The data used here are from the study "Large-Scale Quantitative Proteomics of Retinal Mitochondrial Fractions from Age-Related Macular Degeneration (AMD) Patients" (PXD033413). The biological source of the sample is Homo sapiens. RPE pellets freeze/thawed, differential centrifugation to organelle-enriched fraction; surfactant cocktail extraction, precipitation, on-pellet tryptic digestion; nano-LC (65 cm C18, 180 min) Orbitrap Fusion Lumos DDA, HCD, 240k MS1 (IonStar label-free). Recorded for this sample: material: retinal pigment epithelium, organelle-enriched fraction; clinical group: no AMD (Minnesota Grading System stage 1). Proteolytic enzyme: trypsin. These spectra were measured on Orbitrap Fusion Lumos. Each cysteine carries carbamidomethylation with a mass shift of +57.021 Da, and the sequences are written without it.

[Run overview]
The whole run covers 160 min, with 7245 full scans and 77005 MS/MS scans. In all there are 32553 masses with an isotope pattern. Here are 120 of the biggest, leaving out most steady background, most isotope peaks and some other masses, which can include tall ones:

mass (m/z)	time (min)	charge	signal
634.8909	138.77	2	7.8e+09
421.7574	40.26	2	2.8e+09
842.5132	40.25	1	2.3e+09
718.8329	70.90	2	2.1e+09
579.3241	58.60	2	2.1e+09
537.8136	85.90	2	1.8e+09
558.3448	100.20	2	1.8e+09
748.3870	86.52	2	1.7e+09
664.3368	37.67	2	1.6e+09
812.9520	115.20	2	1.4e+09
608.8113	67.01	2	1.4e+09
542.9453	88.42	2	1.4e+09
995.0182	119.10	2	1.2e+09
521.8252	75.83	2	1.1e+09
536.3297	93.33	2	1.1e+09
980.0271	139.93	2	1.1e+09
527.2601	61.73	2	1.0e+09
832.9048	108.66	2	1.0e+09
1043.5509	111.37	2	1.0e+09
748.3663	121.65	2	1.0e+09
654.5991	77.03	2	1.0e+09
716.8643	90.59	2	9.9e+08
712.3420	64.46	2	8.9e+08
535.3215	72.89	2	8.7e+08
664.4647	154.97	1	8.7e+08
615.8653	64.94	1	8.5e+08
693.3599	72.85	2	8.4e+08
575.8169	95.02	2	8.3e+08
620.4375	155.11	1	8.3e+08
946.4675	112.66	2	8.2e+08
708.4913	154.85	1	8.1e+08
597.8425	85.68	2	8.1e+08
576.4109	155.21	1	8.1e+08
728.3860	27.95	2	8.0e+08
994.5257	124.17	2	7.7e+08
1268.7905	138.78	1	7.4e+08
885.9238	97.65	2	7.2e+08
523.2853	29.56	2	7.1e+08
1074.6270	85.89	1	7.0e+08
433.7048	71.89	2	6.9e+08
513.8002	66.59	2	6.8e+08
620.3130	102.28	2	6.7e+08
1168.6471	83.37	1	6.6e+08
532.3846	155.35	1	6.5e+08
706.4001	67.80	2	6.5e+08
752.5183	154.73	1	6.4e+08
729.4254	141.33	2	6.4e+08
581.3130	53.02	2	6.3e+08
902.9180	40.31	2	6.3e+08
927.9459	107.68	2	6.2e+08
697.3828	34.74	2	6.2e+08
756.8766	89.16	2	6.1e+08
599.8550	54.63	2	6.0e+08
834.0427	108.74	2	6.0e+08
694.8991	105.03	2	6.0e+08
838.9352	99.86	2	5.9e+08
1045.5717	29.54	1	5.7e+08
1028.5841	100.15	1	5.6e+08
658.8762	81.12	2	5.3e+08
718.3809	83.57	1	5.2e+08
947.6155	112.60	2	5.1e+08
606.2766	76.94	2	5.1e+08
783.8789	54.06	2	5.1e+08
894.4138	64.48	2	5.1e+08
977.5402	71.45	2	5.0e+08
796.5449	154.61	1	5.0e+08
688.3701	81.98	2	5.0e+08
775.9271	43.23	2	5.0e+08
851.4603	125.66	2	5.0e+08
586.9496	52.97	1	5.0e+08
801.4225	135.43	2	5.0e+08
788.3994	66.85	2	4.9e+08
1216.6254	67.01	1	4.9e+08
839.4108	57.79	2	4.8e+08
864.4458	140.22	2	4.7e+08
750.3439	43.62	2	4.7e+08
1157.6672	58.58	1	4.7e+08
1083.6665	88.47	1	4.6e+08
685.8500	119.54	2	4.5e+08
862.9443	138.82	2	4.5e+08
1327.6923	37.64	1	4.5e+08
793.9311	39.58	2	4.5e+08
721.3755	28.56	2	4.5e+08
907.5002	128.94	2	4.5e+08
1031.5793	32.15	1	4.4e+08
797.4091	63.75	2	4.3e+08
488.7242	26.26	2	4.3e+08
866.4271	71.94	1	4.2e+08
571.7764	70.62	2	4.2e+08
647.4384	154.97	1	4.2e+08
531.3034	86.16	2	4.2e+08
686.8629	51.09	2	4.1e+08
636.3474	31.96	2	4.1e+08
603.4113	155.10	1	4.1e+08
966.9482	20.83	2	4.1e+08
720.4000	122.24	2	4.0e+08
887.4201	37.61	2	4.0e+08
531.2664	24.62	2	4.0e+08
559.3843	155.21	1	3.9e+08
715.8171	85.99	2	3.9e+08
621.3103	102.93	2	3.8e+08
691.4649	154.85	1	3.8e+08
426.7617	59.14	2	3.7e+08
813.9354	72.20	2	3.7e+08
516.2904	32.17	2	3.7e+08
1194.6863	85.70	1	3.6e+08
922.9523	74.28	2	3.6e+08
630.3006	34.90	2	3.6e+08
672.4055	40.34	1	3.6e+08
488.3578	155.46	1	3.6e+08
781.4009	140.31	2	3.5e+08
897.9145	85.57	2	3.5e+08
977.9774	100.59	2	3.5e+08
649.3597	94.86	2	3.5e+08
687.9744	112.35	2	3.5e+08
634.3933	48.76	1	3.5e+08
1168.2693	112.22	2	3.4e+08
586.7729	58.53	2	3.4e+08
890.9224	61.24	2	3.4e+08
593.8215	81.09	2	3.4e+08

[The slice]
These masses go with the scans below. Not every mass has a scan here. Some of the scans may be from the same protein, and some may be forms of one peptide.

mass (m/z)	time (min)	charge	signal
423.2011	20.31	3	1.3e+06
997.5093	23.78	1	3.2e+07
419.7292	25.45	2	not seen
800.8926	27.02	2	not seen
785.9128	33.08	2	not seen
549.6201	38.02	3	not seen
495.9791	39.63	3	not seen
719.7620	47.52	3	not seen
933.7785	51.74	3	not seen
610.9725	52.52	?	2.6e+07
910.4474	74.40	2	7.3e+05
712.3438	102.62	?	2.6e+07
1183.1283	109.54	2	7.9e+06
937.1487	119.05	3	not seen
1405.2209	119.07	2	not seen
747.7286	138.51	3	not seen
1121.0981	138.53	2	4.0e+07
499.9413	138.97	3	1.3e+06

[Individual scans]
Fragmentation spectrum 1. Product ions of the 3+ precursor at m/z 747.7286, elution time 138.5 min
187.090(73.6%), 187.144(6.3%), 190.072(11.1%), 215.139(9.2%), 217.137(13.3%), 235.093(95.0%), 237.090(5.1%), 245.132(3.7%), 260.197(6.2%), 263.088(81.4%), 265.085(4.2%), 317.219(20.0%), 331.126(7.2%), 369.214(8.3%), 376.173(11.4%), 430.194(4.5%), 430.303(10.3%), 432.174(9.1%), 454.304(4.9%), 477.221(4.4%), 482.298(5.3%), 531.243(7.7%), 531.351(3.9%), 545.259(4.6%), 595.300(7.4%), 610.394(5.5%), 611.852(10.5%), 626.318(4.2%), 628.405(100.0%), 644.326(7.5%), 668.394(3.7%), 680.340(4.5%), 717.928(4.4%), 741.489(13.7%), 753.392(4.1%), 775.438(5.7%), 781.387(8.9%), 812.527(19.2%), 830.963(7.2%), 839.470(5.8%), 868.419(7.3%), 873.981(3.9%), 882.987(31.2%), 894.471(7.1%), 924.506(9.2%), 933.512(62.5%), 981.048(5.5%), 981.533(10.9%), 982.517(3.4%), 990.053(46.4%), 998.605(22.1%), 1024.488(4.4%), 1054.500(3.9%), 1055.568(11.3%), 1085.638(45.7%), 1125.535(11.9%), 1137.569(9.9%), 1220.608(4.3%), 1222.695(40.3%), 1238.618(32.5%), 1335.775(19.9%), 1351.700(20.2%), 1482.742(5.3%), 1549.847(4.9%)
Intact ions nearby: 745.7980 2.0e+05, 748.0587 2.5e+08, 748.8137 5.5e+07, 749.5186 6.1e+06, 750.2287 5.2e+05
First choice: none found

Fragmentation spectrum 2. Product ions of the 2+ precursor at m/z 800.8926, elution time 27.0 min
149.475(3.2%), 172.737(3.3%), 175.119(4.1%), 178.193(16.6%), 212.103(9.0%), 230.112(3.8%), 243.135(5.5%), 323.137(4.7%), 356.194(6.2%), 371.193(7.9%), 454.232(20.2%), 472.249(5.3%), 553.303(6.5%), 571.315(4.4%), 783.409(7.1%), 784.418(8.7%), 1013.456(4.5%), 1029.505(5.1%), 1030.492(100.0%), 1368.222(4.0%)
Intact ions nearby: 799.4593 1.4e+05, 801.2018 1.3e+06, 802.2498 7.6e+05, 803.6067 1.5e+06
First choice: LEQTVPGAEEQNTGK
Assignment confidence: 0.90
Protein: Phosphatase and actin regulator 2 (PHACTR2, O75167)
Identified fragments:
1030.492: y10
454.232: b4-H2O
371.193: b3
553.303: b5-H2O
243.135: b2
472.249: b4
1013.456: y10-NH3
571.315: b5

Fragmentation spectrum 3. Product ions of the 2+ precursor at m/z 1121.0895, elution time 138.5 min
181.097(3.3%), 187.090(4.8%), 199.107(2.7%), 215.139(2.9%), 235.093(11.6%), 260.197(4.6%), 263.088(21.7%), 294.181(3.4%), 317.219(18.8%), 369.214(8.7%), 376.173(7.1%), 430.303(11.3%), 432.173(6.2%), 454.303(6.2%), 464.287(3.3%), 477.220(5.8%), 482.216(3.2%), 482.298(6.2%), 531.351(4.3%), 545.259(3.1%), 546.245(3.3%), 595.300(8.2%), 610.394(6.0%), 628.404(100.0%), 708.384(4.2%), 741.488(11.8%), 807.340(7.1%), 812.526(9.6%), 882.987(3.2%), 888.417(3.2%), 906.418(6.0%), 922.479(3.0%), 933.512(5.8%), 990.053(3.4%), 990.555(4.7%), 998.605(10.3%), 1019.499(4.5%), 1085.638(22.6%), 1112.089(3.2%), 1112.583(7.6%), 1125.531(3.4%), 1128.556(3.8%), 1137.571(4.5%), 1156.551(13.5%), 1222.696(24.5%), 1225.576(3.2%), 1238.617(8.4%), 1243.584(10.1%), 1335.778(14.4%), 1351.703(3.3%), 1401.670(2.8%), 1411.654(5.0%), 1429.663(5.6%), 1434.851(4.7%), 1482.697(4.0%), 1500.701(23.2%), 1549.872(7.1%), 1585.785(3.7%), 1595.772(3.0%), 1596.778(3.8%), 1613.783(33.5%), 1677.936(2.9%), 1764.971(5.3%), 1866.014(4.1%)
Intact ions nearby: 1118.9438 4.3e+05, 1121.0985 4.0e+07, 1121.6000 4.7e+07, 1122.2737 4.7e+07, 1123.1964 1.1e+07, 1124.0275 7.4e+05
First choice: unknown

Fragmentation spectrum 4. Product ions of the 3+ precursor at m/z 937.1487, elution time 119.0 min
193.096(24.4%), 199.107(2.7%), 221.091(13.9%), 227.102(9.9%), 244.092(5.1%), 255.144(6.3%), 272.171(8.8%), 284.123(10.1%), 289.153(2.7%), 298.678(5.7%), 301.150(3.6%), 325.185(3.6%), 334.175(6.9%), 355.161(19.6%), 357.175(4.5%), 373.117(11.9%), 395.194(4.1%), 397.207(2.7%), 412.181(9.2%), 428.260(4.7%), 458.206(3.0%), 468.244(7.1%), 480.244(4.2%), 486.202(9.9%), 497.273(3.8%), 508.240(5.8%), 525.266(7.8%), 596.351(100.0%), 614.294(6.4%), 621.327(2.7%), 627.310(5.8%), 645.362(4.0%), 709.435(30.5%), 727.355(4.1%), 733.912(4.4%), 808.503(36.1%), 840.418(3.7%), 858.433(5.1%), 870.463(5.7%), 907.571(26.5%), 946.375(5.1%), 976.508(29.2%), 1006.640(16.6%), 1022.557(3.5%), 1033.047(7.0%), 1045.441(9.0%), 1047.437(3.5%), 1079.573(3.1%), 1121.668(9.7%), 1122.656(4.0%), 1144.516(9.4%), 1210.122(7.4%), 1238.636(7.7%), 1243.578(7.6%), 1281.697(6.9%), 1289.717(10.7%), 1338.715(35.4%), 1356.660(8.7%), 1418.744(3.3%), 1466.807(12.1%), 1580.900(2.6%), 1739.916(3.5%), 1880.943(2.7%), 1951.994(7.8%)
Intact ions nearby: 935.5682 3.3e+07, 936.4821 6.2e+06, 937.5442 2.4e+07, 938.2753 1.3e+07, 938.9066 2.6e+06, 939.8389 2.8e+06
First choice: GYLGPEQLPDCLKGCDVVVIPAGVPR
Assignment confidence: 0.99
Protein: Malate dehydrogenase, mitochondrial (MDH2, P40926)
Identified fragments:
596.351: y6
808.503: y8
1338.715: y13
709.435: y7
976.508: y18^2+
907.571: y9
193.096: a2
355.161: int PEQ
1006.640: y10
221.091: b2
1466.807: y14
373.117: int PDC
284.123: int GPE
486.202: int LPDC
227.102: int PE
1121.668: y11
412.181: int GPEQ
272.171: y2
1951.994: y18
1238.636: y23^2+
1210.122: y22^2+
468.244: int PEQL
1033.047: y19^2+
1281.697: y12
334.175: b3
614.294: int PDCLK
255.144: y2-NH3
298.678: y6^2+
870.463: y16^2+
858.433: b8
428.260: y4
733.912: y14^2+
840.418: b8-H2O
325.185: int PAGV
1739.916: y16
199.107: int PE-CO
397.207: int LGPE

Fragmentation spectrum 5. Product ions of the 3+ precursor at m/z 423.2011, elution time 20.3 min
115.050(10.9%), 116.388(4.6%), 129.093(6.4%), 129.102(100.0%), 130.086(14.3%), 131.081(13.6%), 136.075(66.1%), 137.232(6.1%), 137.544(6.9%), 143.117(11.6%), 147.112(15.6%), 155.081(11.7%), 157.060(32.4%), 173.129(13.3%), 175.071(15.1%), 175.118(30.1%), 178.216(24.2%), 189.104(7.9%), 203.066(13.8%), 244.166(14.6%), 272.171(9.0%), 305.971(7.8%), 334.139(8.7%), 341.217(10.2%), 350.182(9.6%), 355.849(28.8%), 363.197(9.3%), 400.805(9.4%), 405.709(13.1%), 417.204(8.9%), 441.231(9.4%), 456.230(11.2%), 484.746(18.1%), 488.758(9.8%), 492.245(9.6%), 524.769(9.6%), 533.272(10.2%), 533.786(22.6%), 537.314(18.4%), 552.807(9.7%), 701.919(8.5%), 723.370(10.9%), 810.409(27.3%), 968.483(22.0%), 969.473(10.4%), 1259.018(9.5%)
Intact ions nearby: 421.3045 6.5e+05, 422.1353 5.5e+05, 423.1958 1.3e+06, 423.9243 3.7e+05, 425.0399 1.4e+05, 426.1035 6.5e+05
First choice: SDPGTSGEAYKR
Assignment confidence: 0.99
Protein: Presenilin-associated rhomboid-like protein, mitochondrial (PARL, Q9H300)
Identified fragments:
136.075: imm. Y
175.118: y1
355.849: y10^3+
810.409: y7
968.483: y9
537.314: y4
484.746: y9^2+
175.071: a2
203.066: b2
405.709: y7^2+
456.230: y8^2+
723.370: y6
533.272: y10^2+
492.245: int EAYK
417.204: parent-H2O^3+

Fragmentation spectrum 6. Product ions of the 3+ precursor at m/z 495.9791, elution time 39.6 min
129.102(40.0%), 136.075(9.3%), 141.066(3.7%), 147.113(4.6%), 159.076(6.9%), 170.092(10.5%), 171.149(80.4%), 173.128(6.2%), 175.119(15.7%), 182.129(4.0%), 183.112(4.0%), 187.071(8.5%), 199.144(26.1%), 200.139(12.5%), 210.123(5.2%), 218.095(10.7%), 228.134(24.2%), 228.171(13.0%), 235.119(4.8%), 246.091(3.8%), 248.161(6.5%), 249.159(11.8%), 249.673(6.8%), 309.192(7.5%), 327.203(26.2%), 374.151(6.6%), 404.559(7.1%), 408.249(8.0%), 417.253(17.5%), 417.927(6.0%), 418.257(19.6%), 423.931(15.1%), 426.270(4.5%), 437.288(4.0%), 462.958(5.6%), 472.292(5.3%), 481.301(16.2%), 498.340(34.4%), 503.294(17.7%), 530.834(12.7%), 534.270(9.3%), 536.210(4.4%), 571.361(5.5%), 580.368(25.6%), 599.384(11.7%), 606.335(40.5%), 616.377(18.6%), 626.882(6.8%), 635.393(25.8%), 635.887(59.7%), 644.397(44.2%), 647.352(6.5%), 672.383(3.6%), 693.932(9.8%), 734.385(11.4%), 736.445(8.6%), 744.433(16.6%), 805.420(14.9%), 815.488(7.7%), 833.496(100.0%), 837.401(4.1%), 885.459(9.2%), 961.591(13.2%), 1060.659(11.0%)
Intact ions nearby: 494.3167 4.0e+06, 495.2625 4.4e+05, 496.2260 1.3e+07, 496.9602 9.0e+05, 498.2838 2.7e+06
First choice: VVQVVKPHTPLIR
Assignment confidence: 0.99
Protein: Alpha-ketoglutarate dehydrogenase component 4 (KGD4, P82909)
Identified fragments:
833.496: y7
171.149: a2
635.887: y11-NH3^2+
644.397: y11^2+
498.340: y4
327.203: b3
199.144: b2
635.393: y11-H2O^2+
580.368: y10^2+
228.134: int VQ
417.253: y7^2+
481.301: y8^2+
175.119: y1
961.591: y8
228.171: int VK
530.834: y9^2+
200.139: int VQ-CO
599.384: y5
1060.659: y9
693.932: y12^2+
736.445: y6
408.249: y7-H2O^2+
815.488: y7-H2O
309.192: b3-H2O
249.673: y4^2+
462.958: y12^3+
571.361: y10-H2O^2+
472.292: y8-H2O^2+
235.119: int PH
426.270: b4

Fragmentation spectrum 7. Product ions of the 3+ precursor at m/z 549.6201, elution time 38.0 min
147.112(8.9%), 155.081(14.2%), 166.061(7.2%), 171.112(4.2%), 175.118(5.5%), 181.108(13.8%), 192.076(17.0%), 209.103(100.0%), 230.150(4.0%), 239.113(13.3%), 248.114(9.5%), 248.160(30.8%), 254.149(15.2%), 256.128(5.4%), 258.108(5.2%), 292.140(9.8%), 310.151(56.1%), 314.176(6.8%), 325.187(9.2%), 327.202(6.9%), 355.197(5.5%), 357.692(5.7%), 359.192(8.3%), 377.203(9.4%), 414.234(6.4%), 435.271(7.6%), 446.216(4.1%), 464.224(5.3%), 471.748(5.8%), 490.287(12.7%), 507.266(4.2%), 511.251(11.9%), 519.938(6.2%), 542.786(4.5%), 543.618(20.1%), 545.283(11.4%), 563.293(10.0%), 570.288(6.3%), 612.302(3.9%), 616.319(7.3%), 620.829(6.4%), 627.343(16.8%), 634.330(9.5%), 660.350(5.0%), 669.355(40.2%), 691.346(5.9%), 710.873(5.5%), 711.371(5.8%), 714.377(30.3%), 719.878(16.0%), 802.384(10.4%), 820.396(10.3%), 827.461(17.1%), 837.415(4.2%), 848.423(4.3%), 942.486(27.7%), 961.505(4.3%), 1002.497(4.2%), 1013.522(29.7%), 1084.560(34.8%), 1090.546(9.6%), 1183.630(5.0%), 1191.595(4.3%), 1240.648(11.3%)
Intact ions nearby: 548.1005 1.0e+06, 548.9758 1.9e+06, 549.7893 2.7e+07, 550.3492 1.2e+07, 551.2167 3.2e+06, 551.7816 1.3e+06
First choice: AHTPGVAADLSHIETK
Assignment confidence: 0.99
Protein: Malate dehydrogenase, mitochondrial (MDH2, P40926)
Identified fragments:
209.103: b2
310.151: b3
669.355: y13^2+
1084.560: y10
248.160: y2
714.377: y6
1013.522: y9
942.486: y8
543.618: parent-H2O^3+
827.461: y7
627.343: y5
719.878: y14^2+
254.149: int PGV
155.081: int PG
181.108: a2
239.113: int HT
490.287: y4
511.251: int PGVAAD
545.283: b6-H2O
1240.648: y12
802.384: b9-H2O
820.396: b9
563.293: b6
292.140: b3-H2O
634.330: b7
377.203: y3
325.187: int PGVA
147.112: y1
359.192: y3-H2O
616.319: b7-H2O
314.176: y5^2+
620.829: y12^2+
414.234: y7^2+
570.288: b12-H2O^2+
691.346: b14-H2O^2+
711.371: y14-NH3^2+
471.748: y8^2+
357.692: y6^2+
355.197: int TPGV
710.873: y14-H2O^2+
256.128: int TPG
464.224: b5
258.108: int AAD
1183.630: y11
660.350: y13-H2O^2+
542.786: y10^2+
171.112: int VA
507.266: y9^2+
1002.497: b11-H2O
446.216: b5-H2O
230.150: y2-H2O

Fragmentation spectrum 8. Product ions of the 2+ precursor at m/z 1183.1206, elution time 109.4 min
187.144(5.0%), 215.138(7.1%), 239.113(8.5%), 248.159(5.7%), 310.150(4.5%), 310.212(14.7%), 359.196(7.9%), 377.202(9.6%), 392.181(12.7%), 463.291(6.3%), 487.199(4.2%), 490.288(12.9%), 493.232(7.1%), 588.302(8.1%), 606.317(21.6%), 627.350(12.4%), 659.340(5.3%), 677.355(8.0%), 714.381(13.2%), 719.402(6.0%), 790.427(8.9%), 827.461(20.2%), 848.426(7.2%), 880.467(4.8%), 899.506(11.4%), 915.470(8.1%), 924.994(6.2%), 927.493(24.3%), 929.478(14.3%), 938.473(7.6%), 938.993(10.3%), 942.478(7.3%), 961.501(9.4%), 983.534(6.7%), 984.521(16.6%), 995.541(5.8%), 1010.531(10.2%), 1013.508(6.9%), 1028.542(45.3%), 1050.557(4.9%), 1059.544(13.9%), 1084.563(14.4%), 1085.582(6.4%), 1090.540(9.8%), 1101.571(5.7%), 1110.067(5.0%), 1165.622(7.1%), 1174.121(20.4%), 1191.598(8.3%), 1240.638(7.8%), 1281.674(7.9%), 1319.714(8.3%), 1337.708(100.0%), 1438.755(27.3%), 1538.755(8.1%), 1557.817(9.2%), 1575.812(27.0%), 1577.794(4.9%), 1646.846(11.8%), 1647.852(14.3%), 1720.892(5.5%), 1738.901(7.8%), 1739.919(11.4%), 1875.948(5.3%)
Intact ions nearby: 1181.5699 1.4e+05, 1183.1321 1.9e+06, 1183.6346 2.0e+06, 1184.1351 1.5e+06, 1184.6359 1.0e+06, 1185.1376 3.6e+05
Relative to scan 7, this peptide measures about 718.39 Da heavier. The peaks in common include that scan's y4, y5, y6, y7, y8, y9, y10 and y12. Moved by the same mass: that scan's b2 to 927.493 (b8 here), b3 to 1028.542 (b9 here), b6 to 1281.674 (b12 here), b9 to 1538.755 (b15 here).
First choice: LTLYDIAHTPGVAADLSHIETK
Assignment confidence: 0.99
Protein: Malate dehydrogenase, mitochondrial (MDH2, P40926)
Identified fragments:
1337.708: y13
1028.542: b9
1438.755: y14
1575.812: y15
927.493: b8
606.317: b5
1174.121: parent-H2O^2+
827.461: y7
310.212: b3-H2O
1084.563: y10
1647.852: y16 M+1
929.478: b18-H2O^2+
1059.544: b20^2+
714.381: y6
490.288: y4
392.181: int LYD
627.350: y5
1646.846: y16
1739.919: b17 M+1
1010.531: b9-H2O
377.202: y3
1557.817: y15-H2O
790.427: b7
239.113: int HT
1319.714: y13-H2O
588.302: b5-H2O
1538.755: b15
1281.674: b12
359.196: y3-H2O
1240.638: y12
1738.901: b17
938.473: b18^2+
942.478: y8
215.138: b2
1165.622: y11-H2O
1013.508: y9
719.402: b6
248.159: y2
1720.892: b17-H2O
1875.948: b18
187.144: a2
1110.067: b21^2+
1050.557: b20-H2O^2+
880.467: y17^2+
310.150: int AHT

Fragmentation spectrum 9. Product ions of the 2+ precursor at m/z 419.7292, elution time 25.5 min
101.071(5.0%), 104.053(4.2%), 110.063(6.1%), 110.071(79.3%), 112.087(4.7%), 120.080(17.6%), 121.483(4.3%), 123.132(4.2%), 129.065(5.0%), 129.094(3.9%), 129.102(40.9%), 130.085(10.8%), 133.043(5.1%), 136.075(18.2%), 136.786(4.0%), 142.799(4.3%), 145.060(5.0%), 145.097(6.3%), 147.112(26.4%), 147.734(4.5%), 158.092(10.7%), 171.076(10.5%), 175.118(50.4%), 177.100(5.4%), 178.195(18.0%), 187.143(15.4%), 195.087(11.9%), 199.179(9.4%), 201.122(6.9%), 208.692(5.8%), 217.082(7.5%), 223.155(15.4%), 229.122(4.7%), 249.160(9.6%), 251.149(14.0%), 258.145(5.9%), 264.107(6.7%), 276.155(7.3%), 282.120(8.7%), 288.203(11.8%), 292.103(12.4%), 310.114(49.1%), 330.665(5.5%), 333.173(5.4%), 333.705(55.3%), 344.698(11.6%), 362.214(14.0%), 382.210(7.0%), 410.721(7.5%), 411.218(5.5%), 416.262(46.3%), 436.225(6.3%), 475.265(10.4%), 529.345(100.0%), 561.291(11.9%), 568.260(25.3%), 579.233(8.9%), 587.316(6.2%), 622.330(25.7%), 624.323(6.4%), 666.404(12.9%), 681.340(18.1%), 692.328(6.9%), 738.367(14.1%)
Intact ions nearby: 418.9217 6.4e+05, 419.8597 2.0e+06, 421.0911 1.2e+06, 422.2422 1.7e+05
First choice: DGHLQLR
Assignment confidence: 0.99
Protein: Transmembrane prolyl 4-hydroxylase (P4HTM, Q9NXG6)
Identified fragments:
529.345: y4
110.071: imm. H
333.705: y5^2+
175.118: y1
310.114: b3
416.262: y3
223.155: int HL-CO
362.214: y6^2+
251.149: int HL
666.404: y5
292.103: b3-H2O
195.087: int GH
288.203: y2
158.092: y1-NH3
282.120: a3
410.721: parent-H2O^2+
411.218: parent-NH3^2+
101.071: imm. Q
145.060: a2
112.087: imm. R-NH3

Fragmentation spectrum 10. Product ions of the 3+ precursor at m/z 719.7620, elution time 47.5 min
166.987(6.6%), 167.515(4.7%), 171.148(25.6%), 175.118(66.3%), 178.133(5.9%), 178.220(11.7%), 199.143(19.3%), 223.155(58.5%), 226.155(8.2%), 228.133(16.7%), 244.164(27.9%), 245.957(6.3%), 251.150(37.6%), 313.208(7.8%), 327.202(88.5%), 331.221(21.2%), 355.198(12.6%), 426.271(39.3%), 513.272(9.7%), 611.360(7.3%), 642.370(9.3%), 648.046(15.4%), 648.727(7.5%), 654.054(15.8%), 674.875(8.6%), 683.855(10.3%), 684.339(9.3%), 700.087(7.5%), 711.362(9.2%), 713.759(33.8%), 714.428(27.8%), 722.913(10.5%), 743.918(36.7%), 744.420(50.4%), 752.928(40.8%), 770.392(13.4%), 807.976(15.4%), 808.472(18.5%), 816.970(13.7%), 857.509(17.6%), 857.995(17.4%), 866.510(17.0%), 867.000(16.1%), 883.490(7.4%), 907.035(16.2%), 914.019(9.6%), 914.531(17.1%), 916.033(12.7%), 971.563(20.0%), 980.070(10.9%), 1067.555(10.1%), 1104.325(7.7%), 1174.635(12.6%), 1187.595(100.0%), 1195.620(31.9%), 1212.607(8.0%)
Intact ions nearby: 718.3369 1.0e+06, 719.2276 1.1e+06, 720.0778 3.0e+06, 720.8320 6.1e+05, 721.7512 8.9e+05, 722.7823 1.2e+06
Relative to scan 6, the neutral mass is about 671.35 Da heavier. Shared peaks include that scan's b2, b3, b4 and y1. Shifted by that mass, divided by the ion's charge: that scan's y7^2+ to 752.928 (y12^2+ here), y8^2+ to 816.970 (y13^2+ here), y9^2+ to 866.510 (y14^2+ here), y10^2+ to 916.033 (y15^2+ here), y11^2+ to 980.070 (y16^2+ here).
First choice: VVQVVKPHTPLIRFPDRR
Assignment confidence: 0.90
Protein: Alpha-ketoglutarate dehydrogenase component 4 (KGD4, P82909)
Identified fragments:
327.202: b3
175.118: y1
744.420: y12-NH3^2+
752.928: y12^2+
426.271: b4
743.918: y12-H2O^2+
713.759: parent-H2O^3+
171.148: a2
331.221: y2
971.563: b9-NH3
199.143: b2
808.472: y13-NH3^2+
857.509: y14-H2O^2+
857.995: y14-NH3^2+
866.510: y14^2+
228.133: int VQ
907.035: y15-H2O^2+
807.976: y13-H2O^2+
816.970: y13^2+
916.033: y15^2+
980.070: y16^2+
914.019: b16^2+
226.155: int KP
313.208: y2-H2O

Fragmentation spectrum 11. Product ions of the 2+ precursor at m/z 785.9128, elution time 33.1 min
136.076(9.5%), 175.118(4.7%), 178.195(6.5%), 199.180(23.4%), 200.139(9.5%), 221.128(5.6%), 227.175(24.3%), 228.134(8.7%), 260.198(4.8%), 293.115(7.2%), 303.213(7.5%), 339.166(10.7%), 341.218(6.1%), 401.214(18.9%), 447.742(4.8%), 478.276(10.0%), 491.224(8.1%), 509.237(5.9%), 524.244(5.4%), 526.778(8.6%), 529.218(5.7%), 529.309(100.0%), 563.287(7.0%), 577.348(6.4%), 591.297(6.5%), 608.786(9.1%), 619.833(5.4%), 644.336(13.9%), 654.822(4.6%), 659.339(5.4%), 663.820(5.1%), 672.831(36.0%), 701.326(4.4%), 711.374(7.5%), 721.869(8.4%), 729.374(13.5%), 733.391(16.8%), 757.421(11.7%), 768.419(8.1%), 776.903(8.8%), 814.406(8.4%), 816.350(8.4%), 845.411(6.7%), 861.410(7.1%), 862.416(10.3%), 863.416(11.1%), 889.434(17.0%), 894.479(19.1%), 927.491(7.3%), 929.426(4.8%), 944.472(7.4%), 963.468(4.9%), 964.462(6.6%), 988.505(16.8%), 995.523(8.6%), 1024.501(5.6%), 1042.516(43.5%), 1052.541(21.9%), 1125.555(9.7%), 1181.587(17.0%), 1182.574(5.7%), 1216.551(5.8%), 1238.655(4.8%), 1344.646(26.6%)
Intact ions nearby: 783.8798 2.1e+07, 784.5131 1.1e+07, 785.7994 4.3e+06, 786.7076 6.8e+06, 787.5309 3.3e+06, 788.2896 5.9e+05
First choice: ILYEGTHLDPERK
Assignment confidence: 0.99
Protein: Cytochrome c oxidase assembly protein COX20, mitochondrial (COX20, Q5RI15)
Identified fragments:
529.309: y4
1042.516: b9
672.831: y11^2+
1344.646: y11
227.175: b2
199.180: a2
1052.541: y9
894.479: y7
1181.587: y10
644.336: y5
729.374: y12^2+
757.421: y6
136.076: imm. Y
776.903: parent-H2O^2+
995.523: y8
526.778: y9^2+
814.406: b7
303.213: y2
927.491: b8
591.297: y10^2+
1024.501: b9-H2O
659.339: b6-H2O
663.820: y11-H2O^2+
447.742: y7^2+

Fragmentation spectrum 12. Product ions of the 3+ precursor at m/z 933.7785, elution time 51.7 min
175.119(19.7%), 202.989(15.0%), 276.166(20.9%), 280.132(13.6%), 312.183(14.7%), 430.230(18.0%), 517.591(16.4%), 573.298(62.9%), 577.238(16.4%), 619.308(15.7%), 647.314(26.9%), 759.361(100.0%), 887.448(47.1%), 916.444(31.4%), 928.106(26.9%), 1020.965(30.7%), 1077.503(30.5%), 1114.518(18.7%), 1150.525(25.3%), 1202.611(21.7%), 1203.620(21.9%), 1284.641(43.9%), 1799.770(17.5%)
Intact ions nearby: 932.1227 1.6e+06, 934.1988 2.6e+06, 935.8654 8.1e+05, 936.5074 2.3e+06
First choice: (pyro)-QPITSHLSSDTTTSGTSDLKGEPAETR
Assignment confidence: 0.90
Protein: Phosphatase and actin regulator 2 (PHACTR2, O75167)
Identified fragments:
759.361: y7
573.298: y5
887.448: y8
916.444: b9-H2O
928.106: parent-NH3^3+
647.314: b6
1150.525: b11
276.166: y2
175.119: y1

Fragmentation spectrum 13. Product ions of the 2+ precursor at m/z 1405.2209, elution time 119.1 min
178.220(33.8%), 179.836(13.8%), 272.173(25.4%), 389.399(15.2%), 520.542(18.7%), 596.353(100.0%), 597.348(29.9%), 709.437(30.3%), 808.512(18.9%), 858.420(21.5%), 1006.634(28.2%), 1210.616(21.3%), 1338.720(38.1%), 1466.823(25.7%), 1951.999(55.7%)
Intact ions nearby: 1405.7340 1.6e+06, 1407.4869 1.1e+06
The same neutral mass as scan 4, in a different charge state and at about the same time. Shared peaks include scan 4's y2, y6, y7, y8, y10, y13, y14 and y18.
First choice: GYLGPEQLPDCLKGCDVVVIPAGVPR
Assignment confidence: 0.90
Protein: Malate dehydrogenase, mitochondrial (MDH2, P40926)
Identified fragments:
596.353: y6
1951.999: y18
1338.720: y13
709.437: y7
1006.634: y10
1466.823: y14
272.173: y2
858.420: b8
808.512: y8

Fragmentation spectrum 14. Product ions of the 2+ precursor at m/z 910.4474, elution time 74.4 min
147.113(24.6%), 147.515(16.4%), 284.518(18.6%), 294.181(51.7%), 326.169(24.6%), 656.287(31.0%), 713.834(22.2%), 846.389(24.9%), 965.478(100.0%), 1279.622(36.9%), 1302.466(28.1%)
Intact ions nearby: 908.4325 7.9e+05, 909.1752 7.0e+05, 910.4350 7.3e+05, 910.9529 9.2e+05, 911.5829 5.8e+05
First choice: (pyro)-QLTSQDAKPTCLAEFK
Assignment confidence: 0.90
Protein: Protein-tyrosine kinase 2-beta (PTK2B, Q14289)
Identified fragments:
965.478: y8
294.181: y2
1279.622: y11
656.287: b6
147.113: y1
326.169: b3

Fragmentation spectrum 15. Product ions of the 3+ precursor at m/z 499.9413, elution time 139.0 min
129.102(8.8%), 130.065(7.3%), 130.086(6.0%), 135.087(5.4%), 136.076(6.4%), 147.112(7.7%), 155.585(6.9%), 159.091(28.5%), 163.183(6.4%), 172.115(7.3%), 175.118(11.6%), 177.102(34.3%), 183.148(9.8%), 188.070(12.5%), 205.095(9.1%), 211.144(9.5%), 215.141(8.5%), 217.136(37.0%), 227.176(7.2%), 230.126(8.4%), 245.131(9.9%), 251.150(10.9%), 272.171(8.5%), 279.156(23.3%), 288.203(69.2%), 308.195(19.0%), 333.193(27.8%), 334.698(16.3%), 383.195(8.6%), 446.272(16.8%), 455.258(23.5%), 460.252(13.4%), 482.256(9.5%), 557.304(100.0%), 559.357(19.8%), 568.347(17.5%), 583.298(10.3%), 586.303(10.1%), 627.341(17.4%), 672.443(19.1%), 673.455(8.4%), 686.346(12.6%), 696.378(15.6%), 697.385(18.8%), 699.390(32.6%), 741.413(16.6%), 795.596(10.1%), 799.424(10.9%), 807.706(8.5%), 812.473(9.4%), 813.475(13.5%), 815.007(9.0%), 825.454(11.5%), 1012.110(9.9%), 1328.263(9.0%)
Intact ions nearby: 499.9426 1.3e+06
First choice: MLPPLFLEPGDLR
Assignment confidence: 0.99
Protein: Cytochrome c oxidase subunit 2 (MT-CO2, P00403)
Identified fragments:
557.304: y5
288.203: y2
217.136: a2
699.390: b6
279.156: y5^2+
308.195: int LPP
568.347: int PPLFL
627.341: y11^2+
460.252: y4
686.346: y6
175.118: y1
799.424: y7
245.131: b2
812.473: b7
383.195: int PGDL

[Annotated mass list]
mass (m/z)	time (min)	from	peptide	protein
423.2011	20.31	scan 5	SDPGTSGEAYKR	PARL
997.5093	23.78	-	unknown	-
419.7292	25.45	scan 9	DGHLQLR	P4HTM
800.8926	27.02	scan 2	LEQTVPGAEEQNTGK	PHACTR2
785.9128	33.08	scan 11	ILYEGTHLDPERK	COX20
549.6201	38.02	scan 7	AHTPGVAADLSHIETK	MDH2
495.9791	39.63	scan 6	VVQVVKPHTPLIR	KGD4
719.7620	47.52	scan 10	VVQVVKPHTPLIRFPDRR	KGD4
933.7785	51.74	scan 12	(pyro)-QPITSHLSSDTTTSGTSDLKGEPAETR	PHACTR2
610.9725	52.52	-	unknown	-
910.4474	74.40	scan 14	(pyro)-QLTSQDAKPTCLAEFK	PTK2B
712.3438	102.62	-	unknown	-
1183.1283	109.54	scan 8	LTLYDIAHTPGVAADLSHIETK	MDH2
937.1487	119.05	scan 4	GYLGPEQLPDCLKGCDVVVIPAGVPR	MDH2
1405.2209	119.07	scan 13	GYLGPEQLPDCLKGCDVVVIPAGVPR	MDH2
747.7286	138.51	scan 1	unknown	-
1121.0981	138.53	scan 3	unknown	-
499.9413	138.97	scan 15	MLPPLFLEPGDLR	MT-CO2

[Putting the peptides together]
- Scans 2 and 12: 2 peptides of Phosphatase and actin regulator 2 (PHACTR2, O75167). These scans cover residues 273-299 and 305-319 of its 634 residues.
- Scans 4, 7, 8 and 13: 3 peptides of Malate dehydrogenase, mitochondrial (MDH2, P40926). These scans cover residues 53-74 and 79-104 of its 338 residues.
- Scans 6 and 10: 2 peptides of Alpha-ketoglutarate dehydrogenase component 4 (KGD4, P82909). These scans cover residues 12-29 of its 103 residues.